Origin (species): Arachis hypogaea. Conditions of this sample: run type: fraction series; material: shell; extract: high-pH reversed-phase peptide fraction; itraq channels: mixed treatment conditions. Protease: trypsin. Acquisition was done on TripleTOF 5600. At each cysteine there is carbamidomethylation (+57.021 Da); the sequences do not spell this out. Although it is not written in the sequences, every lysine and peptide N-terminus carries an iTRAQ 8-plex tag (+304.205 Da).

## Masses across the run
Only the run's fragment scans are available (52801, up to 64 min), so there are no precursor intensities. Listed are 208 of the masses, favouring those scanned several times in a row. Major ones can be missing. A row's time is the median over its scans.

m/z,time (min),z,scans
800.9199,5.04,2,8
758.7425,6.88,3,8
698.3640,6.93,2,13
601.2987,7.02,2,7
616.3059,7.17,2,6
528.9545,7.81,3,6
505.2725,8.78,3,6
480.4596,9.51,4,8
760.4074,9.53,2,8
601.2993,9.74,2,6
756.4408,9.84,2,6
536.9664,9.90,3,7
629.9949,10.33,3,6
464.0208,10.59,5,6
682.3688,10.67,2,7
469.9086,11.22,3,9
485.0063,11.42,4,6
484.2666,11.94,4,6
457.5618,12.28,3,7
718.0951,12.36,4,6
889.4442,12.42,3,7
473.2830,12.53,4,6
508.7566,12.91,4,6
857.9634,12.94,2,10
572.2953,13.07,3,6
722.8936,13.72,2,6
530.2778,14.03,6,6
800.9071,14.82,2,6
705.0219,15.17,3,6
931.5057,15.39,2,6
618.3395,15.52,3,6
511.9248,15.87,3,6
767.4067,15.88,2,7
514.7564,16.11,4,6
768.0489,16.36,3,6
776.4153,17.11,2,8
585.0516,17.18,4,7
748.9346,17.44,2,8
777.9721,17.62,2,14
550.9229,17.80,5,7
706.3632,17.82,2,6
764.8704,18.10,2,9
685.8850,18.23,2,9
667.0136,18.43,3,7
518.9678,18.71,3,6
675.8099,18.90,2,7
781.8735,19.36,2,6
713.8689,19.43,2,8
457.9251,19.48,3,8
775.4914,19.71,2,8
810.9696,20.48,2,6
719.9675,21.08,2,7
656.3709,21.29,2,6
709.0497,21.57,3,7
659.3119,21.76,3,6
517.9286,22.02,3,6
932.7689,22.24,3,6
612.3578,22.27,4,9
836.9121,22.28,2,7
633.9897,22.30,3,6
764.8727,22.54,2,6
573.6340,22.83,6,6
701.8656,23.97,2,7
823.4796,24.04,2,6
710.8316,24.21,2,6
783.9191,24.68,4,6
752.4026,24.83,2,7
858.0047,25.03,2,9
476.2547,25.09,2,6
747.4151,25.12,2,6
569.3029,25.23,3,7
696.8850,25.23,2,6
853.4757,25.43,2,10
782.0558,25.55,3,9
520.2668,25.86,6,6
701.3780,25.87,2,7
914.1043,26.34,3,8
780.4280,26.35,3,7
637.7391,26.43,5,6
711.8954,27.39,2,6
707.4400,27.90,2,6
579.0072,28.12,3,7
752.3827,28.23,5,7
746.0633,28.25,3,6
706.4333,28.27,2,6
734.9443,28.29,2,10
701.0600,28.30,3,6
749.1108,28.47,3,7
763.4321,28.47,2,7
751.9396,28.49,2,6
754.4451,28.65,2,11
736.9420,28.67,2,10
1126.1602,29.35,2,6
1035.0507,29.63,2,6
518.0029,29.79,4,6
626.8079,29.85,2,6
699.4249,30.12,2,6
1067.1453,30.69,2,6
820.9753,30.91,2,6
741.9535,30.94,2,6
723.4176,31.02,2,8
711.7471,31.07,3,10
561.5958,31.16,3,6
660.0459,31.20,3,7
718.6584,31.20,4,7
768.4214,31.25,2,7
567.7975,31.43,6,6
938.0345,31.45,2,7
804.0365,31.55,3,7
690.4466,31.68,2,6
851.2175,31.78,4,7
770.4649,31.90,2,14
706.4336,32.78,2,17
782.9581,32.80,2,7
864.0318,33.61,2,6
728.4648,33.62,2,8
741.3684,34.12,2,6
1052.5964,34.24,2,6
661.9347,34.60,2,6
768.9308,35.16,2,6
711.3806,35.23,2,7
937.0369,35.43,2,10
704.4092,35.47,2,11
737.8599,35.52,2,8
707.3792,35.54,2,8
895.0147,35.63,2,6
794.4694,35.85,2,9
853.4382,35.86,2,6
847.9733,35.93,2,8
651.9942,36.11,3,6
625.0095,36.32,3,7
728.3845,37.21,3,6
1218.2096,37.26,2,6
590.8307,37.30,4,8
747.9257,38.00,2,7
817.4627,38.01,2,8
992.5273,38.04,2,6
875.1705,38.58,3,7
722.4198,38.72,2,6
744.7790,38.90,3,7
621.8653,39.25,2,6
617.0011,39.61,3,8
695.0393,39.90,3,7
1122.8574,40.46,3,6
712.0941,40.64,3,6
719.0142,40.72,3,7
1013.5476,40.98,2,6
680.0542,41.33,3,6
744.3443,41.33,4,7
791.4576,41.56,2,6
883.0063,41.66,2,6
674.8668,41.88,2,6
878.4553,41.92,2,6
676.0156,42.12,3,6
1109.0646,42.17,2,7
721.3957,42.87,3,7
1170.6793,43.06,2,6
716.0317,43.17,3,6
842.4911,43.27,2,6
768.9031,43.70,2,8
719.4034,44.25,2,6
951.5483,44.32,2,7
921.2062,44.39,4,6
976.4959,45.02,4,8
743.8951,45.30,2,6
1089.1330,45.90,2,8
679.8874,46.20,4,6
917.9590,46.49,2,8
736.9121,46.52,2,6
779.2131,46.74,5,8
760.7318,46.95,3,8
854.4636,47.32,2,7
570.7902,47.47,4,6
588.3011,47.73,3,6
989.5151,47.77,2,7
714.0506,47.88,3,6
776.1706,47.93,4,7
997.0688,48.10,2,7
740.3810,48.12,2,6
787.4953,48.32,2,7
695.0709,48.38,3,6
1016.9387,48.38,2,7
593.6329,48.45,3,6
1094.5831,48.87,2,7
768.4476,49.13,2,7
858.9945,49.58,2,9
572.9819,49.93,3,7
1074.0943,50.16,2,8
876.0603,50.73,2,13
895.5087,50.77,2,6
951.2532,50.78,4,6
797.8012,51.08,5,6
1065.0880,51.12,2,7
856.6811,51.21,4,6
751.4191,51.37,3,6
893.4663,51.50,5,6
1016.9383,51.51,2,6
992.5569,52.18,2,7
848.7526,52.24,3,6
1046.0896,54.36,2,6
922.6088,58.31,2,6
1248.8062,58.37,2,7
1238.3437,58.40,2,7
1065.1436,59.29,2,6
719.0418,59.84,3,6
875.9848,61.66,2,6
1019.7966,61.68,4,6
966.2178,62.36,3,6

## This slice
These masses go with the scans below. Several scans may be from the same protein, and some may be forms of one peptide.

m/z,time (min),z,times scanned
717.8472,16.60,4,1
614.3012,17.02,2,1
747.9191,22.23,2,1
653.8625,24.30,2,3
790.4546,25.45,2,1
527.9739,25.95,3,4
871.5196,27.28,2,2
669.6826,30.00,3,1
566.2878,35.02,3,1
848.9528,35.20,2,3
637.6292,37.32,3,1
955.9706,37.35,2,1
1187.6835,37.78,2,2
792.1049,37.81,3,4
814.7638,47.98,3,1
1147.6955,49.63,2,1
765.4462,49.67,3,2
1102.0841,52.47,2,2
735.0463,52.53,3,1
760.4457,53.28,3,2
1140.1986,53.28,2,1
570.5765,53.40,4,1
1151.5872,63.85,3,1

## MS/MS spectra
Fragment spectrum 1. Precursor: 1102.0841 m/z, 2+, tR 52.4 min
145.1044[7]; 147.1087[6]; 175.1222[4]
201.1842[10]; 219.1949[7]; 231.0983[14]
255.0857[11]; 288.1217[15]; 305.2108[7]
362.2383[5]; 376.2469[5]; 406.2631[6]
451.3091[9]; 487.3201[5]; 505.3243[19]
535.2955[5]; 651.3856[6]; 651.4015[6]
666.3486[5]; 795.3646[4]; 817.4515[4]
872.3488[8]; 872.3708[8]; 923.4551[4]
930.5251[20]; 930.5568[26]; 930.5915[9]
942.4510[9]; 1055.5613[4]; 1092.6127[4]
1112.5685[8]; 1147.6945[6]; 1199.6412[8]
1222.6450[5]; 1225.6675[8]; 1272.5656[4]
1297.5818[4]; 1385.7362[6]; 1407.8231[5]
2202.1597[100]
Best candidate: AAASLFNWEEEIYVTR
Probability: 60%
Other possibilities: TDRGTSTTTLGSREFLR with an M+1 precursor (5%); anything else (35%)
Assignments for the leading candidate:
y1: 175.1222
intact tag: 305.2108
b1: 376.2469
y5: 651.3856

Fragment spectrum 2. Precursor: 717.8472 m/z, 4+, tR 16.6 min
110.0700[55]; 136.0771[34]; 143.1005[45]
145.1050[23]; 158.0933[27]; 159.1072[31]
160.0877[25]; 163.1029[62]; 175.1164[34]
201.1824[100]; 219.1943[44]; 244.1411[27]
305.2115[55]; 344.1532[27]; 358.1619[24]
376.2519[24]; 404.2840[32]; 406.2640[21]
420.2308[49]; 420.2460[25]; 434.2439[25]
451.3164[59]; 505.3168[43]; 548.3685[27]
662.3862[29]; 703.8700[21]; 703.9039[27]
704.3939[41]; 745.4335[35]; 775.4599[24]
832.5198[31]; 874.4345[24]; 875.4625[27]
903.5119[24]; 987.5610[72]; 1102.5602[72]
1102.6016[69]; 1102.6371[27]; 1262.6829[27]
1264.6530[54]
Best candidate: unknown

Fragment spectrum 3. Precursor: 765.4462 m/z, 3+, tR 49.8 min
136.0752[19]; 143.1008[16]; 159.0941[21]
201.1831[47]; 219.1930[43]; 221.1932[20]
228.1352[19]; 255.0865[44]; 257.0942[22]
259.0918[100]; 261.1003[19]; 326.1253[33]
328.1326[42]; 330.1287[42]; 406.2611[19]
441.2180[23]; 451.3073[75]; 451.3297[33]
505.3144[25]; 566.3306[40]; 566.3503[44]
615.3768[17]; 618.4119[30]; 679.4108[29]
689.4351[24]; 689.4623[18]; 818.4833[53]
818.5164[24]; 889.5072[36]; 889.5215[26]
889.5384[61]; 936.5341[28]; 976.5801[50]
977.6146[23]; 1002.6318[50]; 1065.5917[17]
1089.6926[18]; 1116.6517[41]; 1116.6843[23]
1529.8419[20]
Best candidate: TVLAEAINIEGLSLDK
Probability: 99%
Assignments:
b1: 406.2611
y2: 566.3503
b3: 618.4119
b4: 689.4623
b5: 818.4833
b6: 889.5215
y15-17(2+): 936.5341
b7: 1002.6318
y7: 1065.5917
b8: 1116.6517

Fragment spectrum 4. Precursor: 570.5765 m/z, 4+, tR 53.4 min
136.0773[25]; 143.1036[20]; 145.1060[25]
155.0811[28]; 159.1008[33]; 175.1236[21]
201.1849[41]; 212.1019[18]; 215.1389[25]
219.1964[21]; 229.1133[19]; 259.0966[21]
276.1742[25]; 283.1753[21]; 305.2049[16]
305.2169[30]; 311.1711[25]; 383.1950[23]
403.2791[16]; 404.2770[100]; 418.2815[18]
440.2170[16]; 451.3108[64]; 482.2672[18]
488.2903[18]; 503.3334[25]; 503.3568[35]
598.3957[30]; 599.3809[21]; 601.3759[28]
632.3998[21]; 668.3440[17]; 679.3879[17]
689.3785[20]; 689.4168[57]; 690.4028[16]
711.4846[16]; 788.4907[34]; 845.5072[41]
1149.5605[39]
Best candidate: VVEGVGPGVEVIELFK
Probability: 99%
Assignments:
intact tag: 305.2169
internal PGVE: 383.1950
b1: 404.2770
y1: 451.3108
internal PGVEV: 482.2672
b2: 503.3568
y2: 598.3957
b3: 632.3998
b4: 689.4168
y3: 711.4846
b5: 788.4907
b6: 845.5072

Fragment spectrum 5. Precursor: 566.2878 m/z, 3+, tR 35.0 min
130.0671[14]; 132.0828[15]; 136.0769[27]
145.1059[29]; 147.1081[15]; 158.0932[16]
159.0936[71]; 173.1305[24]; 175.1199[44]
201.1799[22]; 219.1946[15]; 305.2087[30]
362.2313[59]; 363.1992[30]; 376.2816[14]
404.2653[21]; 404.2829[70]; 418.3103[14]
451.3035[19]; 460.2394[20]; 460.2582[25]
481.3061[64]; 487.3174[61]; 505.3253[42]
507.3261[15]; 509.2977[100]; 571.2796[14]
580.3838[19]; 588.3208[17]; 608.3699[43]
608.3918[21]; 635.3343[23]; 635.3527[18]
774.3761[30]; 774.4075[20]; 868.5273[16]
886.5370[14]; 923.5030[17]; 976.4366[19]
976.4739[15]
Best candidate: GFVISDWQGIDR
Probability: 99%
Assignments:
y1-17: 158.0932
immonium W: 159.0936
y1: 175.1199
intact tag: 305.2087
b1: 362.2313
y4: 460.2582
a2: 481.3061
b2: 509.2977
y5-17: 571.2796
a3: 580.3838
y5: 588.3208
b3: 608.3699
y6: 774.3761
b6: 923.5030
y8: 976.4366

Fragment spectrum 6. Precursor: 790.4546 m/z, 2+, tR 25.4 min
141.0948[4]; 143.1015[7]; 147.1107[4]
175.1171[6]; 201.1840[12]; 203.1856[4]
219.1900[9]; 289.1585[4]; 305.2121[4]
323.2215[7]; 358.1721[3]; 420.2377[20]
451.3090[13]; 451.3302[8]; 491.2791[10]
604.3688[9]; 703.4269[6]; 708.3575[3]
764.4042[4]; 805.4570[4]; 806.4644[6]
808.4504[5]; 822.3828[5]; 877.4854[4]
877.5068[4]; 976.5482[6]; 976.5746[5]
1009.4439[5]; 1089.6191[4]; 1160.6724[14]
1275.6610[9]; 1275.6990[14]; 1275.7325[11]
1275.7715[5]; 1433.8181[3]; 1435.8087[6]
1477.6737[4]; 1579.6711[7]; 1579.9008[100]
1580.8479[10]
Best candidate: DAIVLGYQLQR
Probability: 99%
Assignments:
y1: 175.1171
intact tag: 305.2121
b1: 420.2377
b2: 491.2791
b3: 604.3688
b4: 703.4269
y6: 764.4042
y7: 877.4854
y8: 976.5482
y10: 1160.6724
parent: 1579.9008

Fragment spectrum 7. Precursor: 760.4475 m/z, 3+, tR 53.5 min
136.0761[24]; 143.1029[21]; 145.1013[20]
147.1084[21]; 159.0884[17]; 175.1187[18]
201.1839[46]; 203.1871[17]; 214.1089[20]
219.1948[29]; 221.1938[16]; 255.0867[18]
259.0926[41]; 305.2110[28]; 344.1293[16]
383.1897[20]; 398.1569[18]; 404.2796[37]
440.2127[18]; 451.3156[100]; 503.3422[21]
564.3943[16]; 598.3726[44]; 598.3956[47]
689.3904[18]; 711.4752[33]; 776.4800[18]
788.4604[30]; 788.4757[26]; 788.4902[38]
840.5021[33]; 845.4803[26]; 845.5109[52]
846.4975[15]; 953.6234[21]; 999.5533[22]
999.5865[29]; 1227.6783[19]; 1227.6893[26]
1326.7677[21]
Same neutral mass as scan 4, at another charge and at about the same time. Recurring here: scan 4's b1, b5, b6, y1, y2 and y3.
Best candidate: VVEGVGPGVEVIELFK
Probability: 99%
Assignments:
intact tag: 305.2110
internal PGVE: 383.1897
b1: 404.2796
y1: 451.3156
b2: 503.3422
y2: 598.3956
y3: 711.4752
b5: 788.4757
y4: 840.5021
b6: 845.5109
b8: 999.5865
b10: 1227.6893
b11: 1326.7677

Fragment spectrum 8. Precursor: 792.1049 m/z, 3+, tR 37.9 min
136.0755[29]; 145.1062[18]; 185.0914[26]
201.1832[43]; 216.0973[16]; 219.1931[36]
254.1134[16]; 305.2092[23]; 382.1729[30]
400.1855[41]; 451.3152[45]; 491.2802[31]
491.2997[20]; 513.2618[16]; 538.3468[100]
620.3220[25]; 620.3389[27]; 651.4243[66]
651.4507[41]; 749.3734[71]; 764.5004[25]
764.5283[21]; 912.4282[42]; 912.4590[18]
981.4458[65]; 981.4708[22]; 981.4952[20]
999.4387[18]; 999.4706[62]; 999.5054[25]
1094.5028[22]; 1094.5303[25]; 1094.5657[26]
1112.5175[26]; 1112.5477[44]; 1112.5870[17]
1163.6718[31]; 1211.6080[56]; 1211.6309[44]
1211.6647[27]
Best candidate: WEEYSLVPSSQIISK
Probability: 99%
Assignments:
immonium Y: 136.0755
internal PS: 185.0914
internal SQ: 216.0973
intact tag: 305.2092
y1: 451.3152
b1: 491.2997
internal PSSQI: 513.2618
y2: 538.3468
b2: 620.3389
y3: 651.4243
b3: 749.3734
y4: 764.5283
b4: 912.4282
b5-18: 981.4708
b5: 999.4706
b6-18: 1094.5303
b6: 1112.5477
y8: 1163.6718
b7: 1211.6309

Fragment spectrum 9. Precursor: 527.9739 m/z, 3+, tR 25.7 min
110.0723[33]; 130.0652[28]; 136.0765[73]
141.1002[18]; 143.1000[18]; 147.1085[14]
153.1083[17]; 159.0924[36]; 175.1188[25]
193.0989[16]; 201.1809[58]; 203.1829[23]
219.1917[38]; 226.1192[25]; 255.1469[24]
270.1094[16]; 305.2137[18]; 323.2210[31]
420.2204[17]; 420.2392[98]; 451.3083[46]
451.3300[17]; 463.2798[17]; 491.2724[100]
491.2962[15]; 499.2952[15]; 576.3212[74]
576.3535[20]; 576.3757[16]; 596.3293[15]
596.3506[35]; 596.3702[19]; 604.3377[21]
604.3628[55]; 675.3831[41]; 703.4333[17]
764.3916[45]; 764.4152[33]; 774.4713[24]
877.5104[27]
Best candidate: DAIVLGYQLQR with an M+2 precursor
Probability: 98%
Assignments:
immonium Y: 136.0765
y1: 175.1188
intact tag: 305.2137
b1: 420.2392
a2: 463.2798
b2: 491.2724
a3: 576.3757
b3: 604.3628
b4: 703.4333
y6: 764.4152

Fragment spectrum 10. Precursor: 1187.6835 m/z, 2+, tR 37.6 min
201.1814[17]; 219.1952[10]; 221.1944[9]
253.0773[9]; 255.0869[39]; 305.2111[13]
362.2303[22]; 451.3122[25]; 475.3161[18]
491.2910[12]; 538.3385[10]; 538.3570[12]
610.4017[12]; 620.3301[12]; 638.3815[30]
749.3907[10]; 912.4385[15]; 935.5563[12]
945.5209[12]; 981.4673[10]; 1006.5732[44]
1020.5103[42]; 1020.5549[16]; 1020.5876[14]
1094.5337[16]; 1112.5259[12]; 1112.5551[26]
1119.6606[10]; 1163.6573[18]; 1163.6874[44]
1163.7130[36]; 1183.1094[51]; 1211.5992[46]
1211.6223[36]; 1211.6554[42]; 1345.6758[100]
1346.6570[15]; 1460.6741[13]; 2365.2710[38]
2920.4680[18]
The same neutral mass as scan 8, in a different charge state and at about the same time. Recurring here: that scan's b2, b3, b4, b6, b7, y1, y2 and y8.
Best candidate: WEEYSLVPSSQIISK
Probability: 99%
Assignments:
intact tag: 305.2111
y1: 451.3122
b1: 491.2910
y2: 538.3570
b2: 620.3301
b3: 749.3907
b4: 912.4385
b5-18: 981.4673
b6-18: 1094.5337
b6: 1112.5551
y8: 1163.6874
b7: 1211.6223

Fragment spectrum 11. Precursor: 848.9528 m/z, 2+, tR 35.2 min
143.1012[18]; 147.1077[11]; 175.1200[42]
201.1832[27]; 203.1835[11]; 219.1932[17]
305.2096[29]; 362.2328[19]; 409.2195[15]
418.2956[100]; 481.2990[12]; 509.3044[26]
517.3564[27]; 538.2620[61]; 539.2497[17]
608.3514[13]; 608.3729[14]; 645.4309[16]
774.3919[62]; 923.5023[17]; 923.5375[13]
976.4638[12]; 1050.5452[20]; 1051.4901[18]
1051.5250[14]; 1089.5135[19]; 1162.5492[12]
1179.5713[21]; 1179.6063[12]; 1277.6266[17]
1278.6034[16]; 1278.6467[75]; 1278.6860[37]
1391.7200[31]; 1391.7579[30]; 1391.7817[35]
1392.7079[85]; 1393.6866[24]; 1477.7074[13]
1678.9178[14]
Same neutral mass as scan 5, at another charge and at about the same time. Shared peaks include scan 5's b1, b2, b3, b6, y1 and y6.
Best candidate: GFVISDWQGIDR
Probability: 99%
Assignments:
y1: 175.1200
b1: 362.2328
a2: 481.2990
b2: 509.3044
b3: 608.3729
y6: 774.3919
b6: 923.5023
y8: 976.4638
y9: 1089.5135
b9-17: 1277.6266

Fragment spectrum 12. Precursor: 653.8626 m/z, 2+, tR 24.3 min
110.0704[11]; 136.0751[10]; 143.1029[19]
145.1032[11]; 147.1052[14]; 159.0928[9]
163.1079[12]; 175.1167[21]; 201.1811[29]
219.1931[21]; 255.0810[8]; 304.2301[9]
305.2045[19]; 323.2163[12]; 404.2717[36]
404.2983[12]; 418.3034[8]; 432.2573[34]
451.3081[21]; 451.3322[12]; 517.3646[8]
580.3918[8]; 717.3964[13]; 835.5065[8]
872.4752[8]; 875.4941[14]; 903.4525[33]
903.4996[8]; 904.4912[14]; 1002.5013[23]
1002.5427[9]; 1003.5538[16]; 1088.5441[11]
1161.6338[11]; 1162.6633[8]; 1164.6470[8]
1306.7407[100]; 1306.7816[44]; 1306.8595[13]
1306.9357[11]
Best candidate: VWGIDSGIR
Probability: 98%
Assignments:
immonium W: 159.0928
y1: 175.1167
y4: 432.2573
y7: 717.3964
b5: 875.4941
y8: 903.4525
parent: 1306.7407

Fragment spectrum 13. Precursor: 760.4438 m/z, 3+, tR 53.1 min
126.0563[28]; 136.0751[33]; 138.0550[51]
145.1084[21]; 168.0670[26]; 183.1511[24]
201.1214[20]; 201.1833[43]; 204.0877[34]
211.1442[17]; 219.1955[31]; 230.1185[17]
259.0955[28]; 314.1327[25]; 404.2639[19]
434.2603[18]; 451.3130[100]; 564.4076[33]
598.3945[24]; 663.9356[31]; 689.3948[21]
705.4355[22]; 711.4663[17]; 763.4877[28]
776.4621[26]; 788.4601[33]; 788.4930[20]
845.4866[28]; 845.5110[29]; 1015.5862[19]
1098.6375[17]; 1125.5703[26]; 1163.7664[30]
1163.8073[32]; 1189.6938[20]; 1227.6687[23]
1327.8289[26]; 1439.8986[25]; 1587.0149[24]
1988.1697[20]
Same precursor as scan 7 and at about the same time. Shared peaks include scan 7's b5, b6, b10, y1, y2 and y3.
Best candidate: VVEGVGPGVEVIELFK
Probability: 90%
Assignments:
y1: 451.3130
y2: 598.3945
y3: 711.4663
b5: 788.4930
b6: 845.5110
b9: 1098.6375
b10: 1227.6687

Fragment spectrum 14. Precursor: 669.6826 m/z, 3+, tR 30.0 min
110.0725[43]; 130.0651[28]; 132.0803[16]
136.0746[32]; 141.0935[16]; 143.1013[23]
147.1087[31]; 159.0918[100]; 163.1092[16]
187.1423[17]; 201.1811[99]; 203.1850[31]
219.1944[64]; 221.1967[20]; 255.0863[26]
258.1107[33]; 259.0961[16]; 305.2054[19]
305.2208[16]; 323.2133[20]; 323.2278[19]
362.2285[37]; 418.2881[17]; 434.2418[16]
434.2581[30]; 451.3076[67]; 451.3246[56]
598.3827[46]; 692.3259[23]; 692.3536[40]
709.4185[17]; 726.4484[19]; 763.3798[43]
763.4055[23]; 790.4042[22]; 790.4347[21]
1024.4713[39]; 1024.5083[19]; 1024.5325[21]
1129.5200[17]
Best candidate: GGSGEAFNWAQFK
Probability: 99%
Assignments:
immonium W: 159.0918
internal GEA: 258.1107
b1: 362.2285
y1: 451.3246
y2: 598.3827
b5: 692.3536
y3-17: 709.4185
y3: 726.4484
b6: 763.3798
b8: 1024.5083

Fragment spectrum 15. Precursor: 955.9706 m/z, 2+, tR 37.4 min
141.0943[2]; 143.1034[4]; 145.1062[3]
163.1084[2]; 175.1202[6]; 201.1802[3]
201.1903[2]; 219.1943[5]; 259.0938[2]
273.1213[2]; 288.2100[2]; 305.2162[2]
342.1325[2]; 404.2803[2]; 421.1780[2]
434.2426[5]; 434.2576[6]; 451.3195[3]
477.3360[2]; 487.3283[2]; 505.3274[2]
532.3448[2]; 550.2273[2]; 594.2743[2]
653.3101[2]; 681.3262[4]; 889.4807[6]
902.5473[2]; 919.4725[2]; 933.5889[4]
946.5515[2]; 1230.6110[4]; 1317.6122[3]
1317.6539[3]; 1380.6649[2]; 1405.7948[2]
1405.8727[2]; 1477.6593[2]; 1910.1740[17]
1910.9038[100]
Best candidate: ECSPEDLLIEMDR
Probability: 99%
Assignments:
y1: 175.1202
y2-17: 273.1213
intact tag: 305.2162
y3: 421.1780
b1: 434.2576
y4: 550.2273
b2: 594.2743
a3: 653.3101
b3: 681.3262
y7: 889.4807
y10: 1230.6110
y11: 1317.6539
y12: 1477.6593

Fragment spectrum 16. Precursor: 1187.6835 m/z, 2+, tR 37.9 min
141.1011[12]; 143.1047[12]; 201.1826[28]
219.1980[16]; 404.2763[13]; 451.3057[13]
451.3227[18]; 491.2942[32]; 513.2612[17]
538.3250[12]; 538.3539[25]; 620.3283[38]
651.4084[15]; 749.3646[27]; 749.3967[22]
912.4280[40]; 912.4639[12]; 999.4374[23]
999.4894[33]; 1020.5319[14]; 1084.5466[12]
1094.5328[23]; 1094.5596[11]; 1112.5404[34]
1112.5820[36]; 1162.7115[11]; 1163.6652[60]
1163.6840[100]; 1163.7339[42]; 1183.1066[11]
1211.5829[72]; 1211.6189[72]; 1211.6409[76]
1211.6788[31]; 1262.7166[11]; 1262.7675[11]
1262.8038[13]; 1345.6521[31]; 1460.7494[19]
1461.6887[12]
The same precursor as scan 10 and at about the same time. Recurring here: scan 10's b1, b2, b4, b6, b7, y1, y2 and y8.
Best candidate: WEEYSLVPSSQIISK
Probability: 99%
Assignments:
y1: 451.3227
b1: 491.2942
internal PSSQI: 513.2612
y2: 538.3539
b2: 620.3283
b3: 749.3646
b4: 912.4280
b5: 999.4894
b6-18: 1094.5328
b6: 1112.5404
y8: 1163.6840
b7: 1211.6189
y9: 1262.7675

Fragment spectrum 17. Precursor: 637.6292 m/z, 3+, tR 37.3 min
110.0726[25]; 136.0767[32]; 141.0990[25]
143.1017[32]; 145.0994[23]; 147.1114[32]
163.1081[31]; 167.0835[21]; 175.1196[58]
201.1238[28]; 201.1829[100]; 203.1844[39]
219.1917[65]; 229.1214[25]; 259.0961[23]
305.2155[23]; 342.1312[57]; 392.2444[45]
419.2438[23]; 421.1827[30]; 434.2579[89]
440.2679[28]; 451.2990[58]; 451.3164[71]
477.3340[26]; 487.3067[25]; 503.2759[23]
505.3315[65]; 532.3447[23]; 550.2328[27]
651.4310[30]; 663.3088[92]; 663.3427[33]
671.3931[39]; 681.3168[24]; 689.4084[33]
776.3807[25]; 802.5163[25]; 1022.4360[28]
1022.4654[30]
The same neutral mass as scan 15, at another charge and at about the same time. The peaks in common include scan 15's b1, b3, y1, y3 and y4.
Best candidate: ECSPEDLLIEMDR
Probability: 99%
Assignments:
y1: 175.1196
internal PED: 342.1312
y3: 421.1827
b1: 434.2579
y4: 550.2328
y5: 663.3088
b3: 681.3168
b6: 1022.4360

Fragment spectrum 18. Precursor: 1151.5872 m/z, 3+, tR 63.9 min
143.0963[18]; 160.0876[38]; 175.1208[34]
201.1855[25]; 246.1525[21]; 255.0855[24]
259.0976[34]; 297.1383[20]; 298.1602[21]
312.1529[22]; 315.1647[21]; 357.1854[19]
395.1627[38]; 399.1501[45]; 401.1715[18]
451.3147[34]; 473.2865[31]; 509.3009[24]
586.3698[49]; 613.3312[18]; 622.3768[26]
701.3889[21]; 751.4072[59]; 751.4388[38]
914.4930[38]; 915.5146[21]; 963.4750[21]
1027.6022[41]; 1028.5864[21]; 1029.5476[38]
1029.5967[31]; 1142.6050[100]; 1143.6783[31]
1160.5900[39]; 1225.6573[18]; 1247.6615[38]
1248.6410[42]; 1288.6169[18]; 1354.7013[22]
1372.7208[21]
Best candidate: GFIEYIDTEEEETTMISMTINDLVQAR
Probability: 99%
Assignments:
y1: 175.1208
y2: 246.1525
y3-17: 357.1854
y4: 473.2865
b2: 509.3009
y5: 586.3698
b3: 622.3768
y6: 701.3889
b4: 751.4388
b5: 914.4930
b7: 1142.6050
y10: 1160.5900
b8-18: 1225.6573
y11: 1247.6615
b9-18: 1354.7013
b9: 1372.7208

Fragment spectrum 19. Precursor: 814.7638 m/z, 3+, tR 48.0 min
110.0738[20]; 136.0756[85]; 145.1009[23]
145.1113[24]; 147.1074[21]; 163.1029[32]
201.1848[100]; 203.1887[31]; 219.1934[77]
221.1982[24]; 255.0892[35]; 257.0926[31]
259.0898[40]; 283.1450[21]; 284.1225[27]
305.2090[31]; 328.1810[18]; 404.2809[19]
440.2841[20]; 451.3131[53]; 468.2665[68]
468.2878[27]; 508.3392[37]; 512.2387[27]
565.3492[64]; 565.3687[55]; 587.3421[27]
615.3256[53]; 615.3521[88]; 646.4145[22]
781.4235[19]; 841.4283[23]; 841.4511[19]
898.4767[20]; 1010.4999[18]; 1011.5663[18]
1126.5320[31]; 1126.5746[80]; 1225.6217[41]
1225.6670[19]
Best candidate: YFPEGIDVYFENVGGK
Probability: 95%
Assignments:
immonium Y: 136.0756
a1: 440.2841
y1: 451.3131
b1: 468.2878
y2: 508.3392
internal PEGID: 512.2387
y3: 565.3687
a2: 587.3421
b2: 615.3521
b4: 841.4511
b5: 898.4767
b6: 1011.5663
b7: 1126.5746
b8: 1225.6217

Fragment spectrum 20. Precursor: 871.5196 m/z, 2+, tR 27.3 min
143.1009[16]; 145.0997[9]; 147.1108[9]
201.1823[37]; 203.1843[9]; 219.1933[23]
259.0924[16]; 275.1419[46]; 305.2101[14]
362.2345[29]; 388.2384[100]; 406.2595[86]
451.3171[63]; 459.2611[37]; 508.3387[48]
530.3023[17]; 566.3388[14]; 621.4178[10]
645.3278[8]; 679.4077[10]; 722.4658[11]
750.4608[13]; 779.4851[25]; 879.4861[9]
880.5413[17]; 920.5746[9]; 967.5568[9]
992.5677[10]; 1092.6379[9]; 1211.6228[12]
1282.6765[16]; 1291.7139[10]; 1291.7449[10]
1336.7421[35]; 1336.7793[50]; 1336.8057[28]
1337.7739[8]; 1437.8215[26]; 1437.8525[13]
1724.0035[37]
Best candidate: TPFTAGLALDK
Probability: 99%
Assignments:
intact tag: 305.2101
b1: 406.2595
y1: 451.3171
y2: 566.3388
y4: 750.4608
b6: 879.4861
y6: 920.5746
b7: 992.5677
y8: 1092.6379
b10: 1291.7139
y10: 1336.7793
y10 iso1: 1337.7739

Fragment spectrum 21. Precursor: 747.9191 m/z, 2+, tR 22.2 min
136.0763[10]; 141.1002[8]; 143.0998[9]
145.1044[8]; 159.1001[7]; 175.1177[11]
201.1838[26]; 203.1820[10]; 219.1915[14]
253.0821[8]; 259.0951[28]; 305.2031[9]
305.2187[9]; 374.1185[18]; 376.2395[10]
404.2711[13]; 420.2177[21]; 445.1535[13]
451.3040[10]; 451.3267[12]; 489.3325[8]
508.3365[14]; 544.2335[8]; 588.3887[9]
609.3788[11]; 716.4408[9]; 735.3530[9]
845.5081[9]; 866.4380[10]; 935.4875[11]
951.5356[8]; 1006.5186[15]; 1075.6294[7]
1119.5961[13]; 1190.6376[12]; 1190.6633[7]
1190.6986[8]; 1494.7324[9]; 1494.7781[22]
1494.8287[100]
Best candidate: ALASISLDSSAR
Probability: 99%
Assignments:
y1: 175.1177
y4: 420.2177
b2: 489.3325
y7: 735.3530
y9: 935.4875
y10: 1006.5186
b8: 1075.6294
y11: 1119.5961
parent: 1494.8287

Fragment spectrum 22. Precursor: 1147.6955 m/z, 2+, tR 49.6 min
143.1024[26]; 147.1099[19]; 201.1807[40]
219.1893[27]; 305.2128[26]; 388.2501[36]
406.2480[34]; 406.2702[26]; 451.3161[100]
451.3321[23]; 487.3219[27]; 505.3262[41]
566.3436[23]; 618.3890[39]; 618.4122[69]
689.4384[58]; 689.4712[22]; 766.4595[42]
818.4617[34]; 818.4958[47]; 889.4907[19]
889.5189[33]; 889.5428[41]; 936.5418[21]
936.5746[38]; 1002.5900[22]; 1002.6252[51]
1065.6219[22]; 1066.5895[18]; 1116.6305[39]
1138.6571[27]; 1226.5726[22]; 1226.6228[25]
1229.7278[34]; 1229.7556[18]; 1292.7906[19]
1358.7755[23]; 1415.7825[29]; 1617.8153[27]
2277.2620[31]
The same neutral mass as scan 3, in a different charge state and at about the same time. The peaks in common include that scan's b3, b5, b6, b7 and y2.
Best candidate: TVLAEAINIEGLSLDK
Probability: 99%
Assignments:
intact tag: 305.2128
y1: 451.3161
b2-18: 487.3219
b2: 505.3262
y2: 566.3436
b3: 618.4122
b4: 689.4384
y4: 766.4595
b5: 818.4958
b6: 889.5189
y15-17(2+): 936.5418
y6: 936.5746
b7: 1002.6252
y7: 1065.6219
parent-18(2+): 1138.6571
b9: 1229.7278
b10: 1358.7755
b11: 1415.7825

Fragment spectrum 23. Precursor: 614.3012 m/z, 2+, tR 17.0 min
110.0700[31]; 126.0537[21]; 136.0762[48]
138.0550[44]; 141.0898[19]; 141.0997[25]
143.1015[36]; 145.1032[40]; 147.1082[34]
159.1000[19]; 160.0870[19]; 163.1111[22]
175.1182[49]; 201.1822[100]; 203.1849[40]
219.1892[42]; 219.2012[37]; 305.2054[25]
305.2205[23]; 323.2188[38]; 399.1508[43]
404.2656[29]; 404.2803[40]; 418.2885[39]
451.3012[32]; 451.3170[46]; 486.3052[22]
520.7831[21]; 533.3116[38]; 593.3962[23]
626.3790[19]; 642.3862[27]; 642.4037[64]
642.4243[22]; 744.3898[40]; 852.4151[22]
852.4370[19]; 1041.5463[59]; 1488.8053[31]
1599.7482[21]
Best candidate: unassigned

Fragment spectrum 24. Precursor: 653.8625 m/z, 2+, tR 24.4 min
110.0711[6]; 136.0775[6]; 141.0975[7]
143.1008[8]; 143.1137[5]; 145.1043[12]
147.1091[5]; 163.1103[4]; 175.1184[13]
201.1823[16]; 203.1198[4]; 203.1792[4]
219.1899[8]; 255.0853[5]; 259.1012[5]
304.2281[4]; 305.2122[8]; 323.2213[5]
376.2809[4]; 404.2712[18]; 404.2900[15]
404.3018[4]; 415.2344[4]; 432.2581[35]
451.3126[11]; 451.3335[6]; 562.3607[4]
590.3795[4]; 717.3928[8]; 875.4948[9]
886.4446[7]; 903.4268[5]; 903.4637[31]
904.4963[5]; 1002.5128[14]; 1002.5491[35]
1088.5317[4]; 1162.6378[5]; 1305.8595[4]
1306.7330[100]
The same precursor as scan 12 and at about the same time. Recurring here: scan 12's b5, y1, y4, y7 and y8.
Best candidate: VWGIDSGIR
Probability: 99%
Assignments:
y1: 175.1184
intact tag: 305.2122
a1: 376.2809
y4-17: 415.2344
y4: 432.2581
a2: 562.3607
y7: 717.3928
b5: 875.4948
y8-17: 886.4446
y8: 903.4637

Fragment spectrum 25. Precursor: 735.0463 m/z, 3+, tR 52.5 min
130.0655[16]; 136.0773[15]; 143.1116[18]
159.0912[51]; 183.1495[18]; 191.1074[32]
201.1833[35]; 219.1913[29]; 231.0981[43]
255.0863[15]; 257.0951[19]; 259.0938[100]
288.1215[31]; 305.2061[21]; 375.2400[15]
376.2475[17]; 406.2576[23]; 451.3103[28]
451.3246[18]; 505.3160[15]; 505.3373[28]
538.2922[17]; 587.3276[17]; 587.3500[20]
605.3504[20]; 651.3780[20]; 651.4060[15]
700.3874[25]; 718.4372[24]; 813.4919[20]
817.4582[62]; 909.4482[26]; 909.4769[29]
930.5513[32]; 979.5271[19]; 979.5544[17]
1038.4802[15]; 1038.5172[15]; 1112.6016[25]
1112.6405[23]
Best candidate: AAASLFNWEEEIYVTR
Probability: 99%
Assignments:
immonium Y: 136.0773
immonium W: 159.0912
y3: 375.2400
b1: 376.2475
y4: 538.2922
b4-18: 587.3500
b4: 605.3504
y5: 651.3780
b5: 718.4372
y7: 909.4769
b7: 979.5544
y8: 1038.5172

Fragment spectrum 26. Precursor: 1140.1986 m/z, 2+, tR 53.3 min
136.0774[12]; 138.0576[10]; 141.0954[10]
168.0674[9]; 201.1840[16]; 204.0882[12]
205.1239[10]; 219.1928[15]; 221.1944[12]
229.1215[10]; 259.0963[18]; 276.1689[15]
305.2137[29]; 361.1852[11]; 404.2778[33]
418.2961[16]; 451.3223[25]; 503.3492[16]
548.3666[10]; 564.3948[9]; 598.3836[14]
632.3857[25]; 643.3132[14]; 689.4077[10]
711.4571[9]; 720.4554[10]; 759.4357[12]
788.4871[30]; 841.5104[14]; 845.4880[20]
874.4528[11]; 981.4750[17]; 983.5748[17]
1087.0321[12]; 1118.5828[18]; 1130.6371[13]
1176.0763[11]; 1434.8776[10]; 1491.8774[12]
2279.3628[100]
Same neutral mass as scan 7, in a different charge state and at about the same time. Recurring here: that scan's b1, b2, b5, y1 and y2.
Best candidate: VVEGVGPGVEVIELFK
Probability: 99%
Assignments:
intact tag: 305.2137
b1: 404.2778
y1: 451.3223
b2: 503.3492
y2: 598.3836
b3: 632.3857
b4: 689.4077
y3: 711.4571
b5: 788.4871
b6: 845.4880
y10: 1434.8776
y11: 1491.8774

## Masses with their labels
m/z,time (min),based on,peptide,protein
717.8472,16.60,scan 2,unknown,-
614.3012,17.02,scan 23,unknown,-
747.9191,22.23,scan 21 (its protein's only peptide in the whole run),ALASISLDSSAR,Uncharacterized protein (A0A444ZJ64) (rests on one peptide)
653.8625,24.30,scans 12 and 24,VWGIDSGIR,L-arabinokinase (A0A444YUF6)
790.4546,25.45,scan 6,DAIVLGYQLQR,a variant or close relative of L-arabinokinase (A0A444YUF6)
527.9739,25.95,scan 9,DAIVLGYQLQR with an M+2 precursor,a variant or close relative of L-arabinokinase (A0A444YUF6)
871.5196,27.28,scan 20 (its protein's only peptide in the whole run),TPFTAGLALDK,Dihydrolipoyl dehydrogenase (A0A445AW73) (rests on one peptide)
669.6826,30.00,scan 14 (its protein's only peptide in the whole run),GGSGEAFNWAQFK,phosphoribosylanthranilate isomerase (A0A444X2D7) (rests on one peptide)
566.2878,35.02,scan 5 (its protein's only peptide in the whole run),GFVISDWQGIDR,Beta-glucosidase (A0A445B1N9) (rests on one peptide)
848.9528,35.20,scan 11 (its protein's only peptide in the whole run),GFVISDWQGIDR,Beta-glucosidase (A0A445B1N9) (rests on one peptide)
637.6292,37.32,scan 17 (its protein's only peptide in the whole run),ECSPEDLLIEMDR,Methyltransferase (A0A445AF18) (rests on one peptide)
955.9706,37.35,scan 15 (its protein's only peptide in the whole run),ECSPEDLLIEMDR,Methyltransferase (A0A445AF18) (rests on one peptide)
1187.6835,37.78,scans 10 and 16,WEEYSLVPSSQIISK,2-alkenal reductase (NADP(+)-dependent) (A0A444XES3)
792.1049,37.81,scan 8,WEEYSLVPSSQIISK,2-alkenal reductase (NADP(+)-dependent) (A0A444XES3)
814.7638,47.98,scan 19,YFPEGIDVYFENVGGK,2-alkenal reductase (NADP(+)-dependent) (A0A444XES3)
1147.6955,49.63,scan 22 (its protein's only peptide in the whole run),TVLAEAINIEGLSLDK,Eukaryotic translation initiation factor 3 subunit K (A0A445EPC0) (rests on one peptide)
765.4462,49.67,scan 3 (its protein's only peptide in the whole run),TVLAEAINIEGLSLDK,Eukaryotic translation initiation factor 3 subunit K (A0A445EPC0) (rests on one peptide)
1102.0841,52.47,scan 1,AAASLFNWEEEIYVTR (uncertain),"L-arabinokinase (A0A444YUF6), if the peptide is right"
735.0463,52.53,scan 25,AAASLFNWEEEIYVTR,L-arabinokinase (A0A444YUF6)
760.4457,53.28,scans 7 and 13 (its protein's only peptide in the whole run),VVEGVGPGVEVIELFK,RRM domain-containing protein (A0A445EHN5) (rests on one peptide)
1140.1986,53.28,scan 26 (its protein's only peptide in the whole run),VVEGVGPGVEVIELFK,RRM domain-containing protein (A0A445EHN5) (rests on one peptide)
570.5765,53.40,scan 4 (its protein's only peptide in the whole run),VVEGVGPGVEVIELFK,RRM domain-containing protein (A0A445EHN5) (rests on one peptide)
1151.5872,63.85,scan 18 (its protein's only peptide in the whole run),GFIEYIDTEEEETTMISMTINDLVQAR,DNA-directed RNA polymerase subunit beta (A0A445BBG2) (rests on one peptide)

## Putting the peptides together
- Scans 6, 9, 12, 24 and 25: 3 peptides of L-arabinokinase (Ahy_B06g085414, A0A444YUF6) or of its close relatives. Scan 1 may belong here too.
- Scans 8, 10, 16 and 19: 2 peptides of 2-alkenal reductase (NADP(+)-dependent) (Ahy_B09g095472, A0A444XES3). These scans cover residues 108-122 and 223-238 of its 347 residues.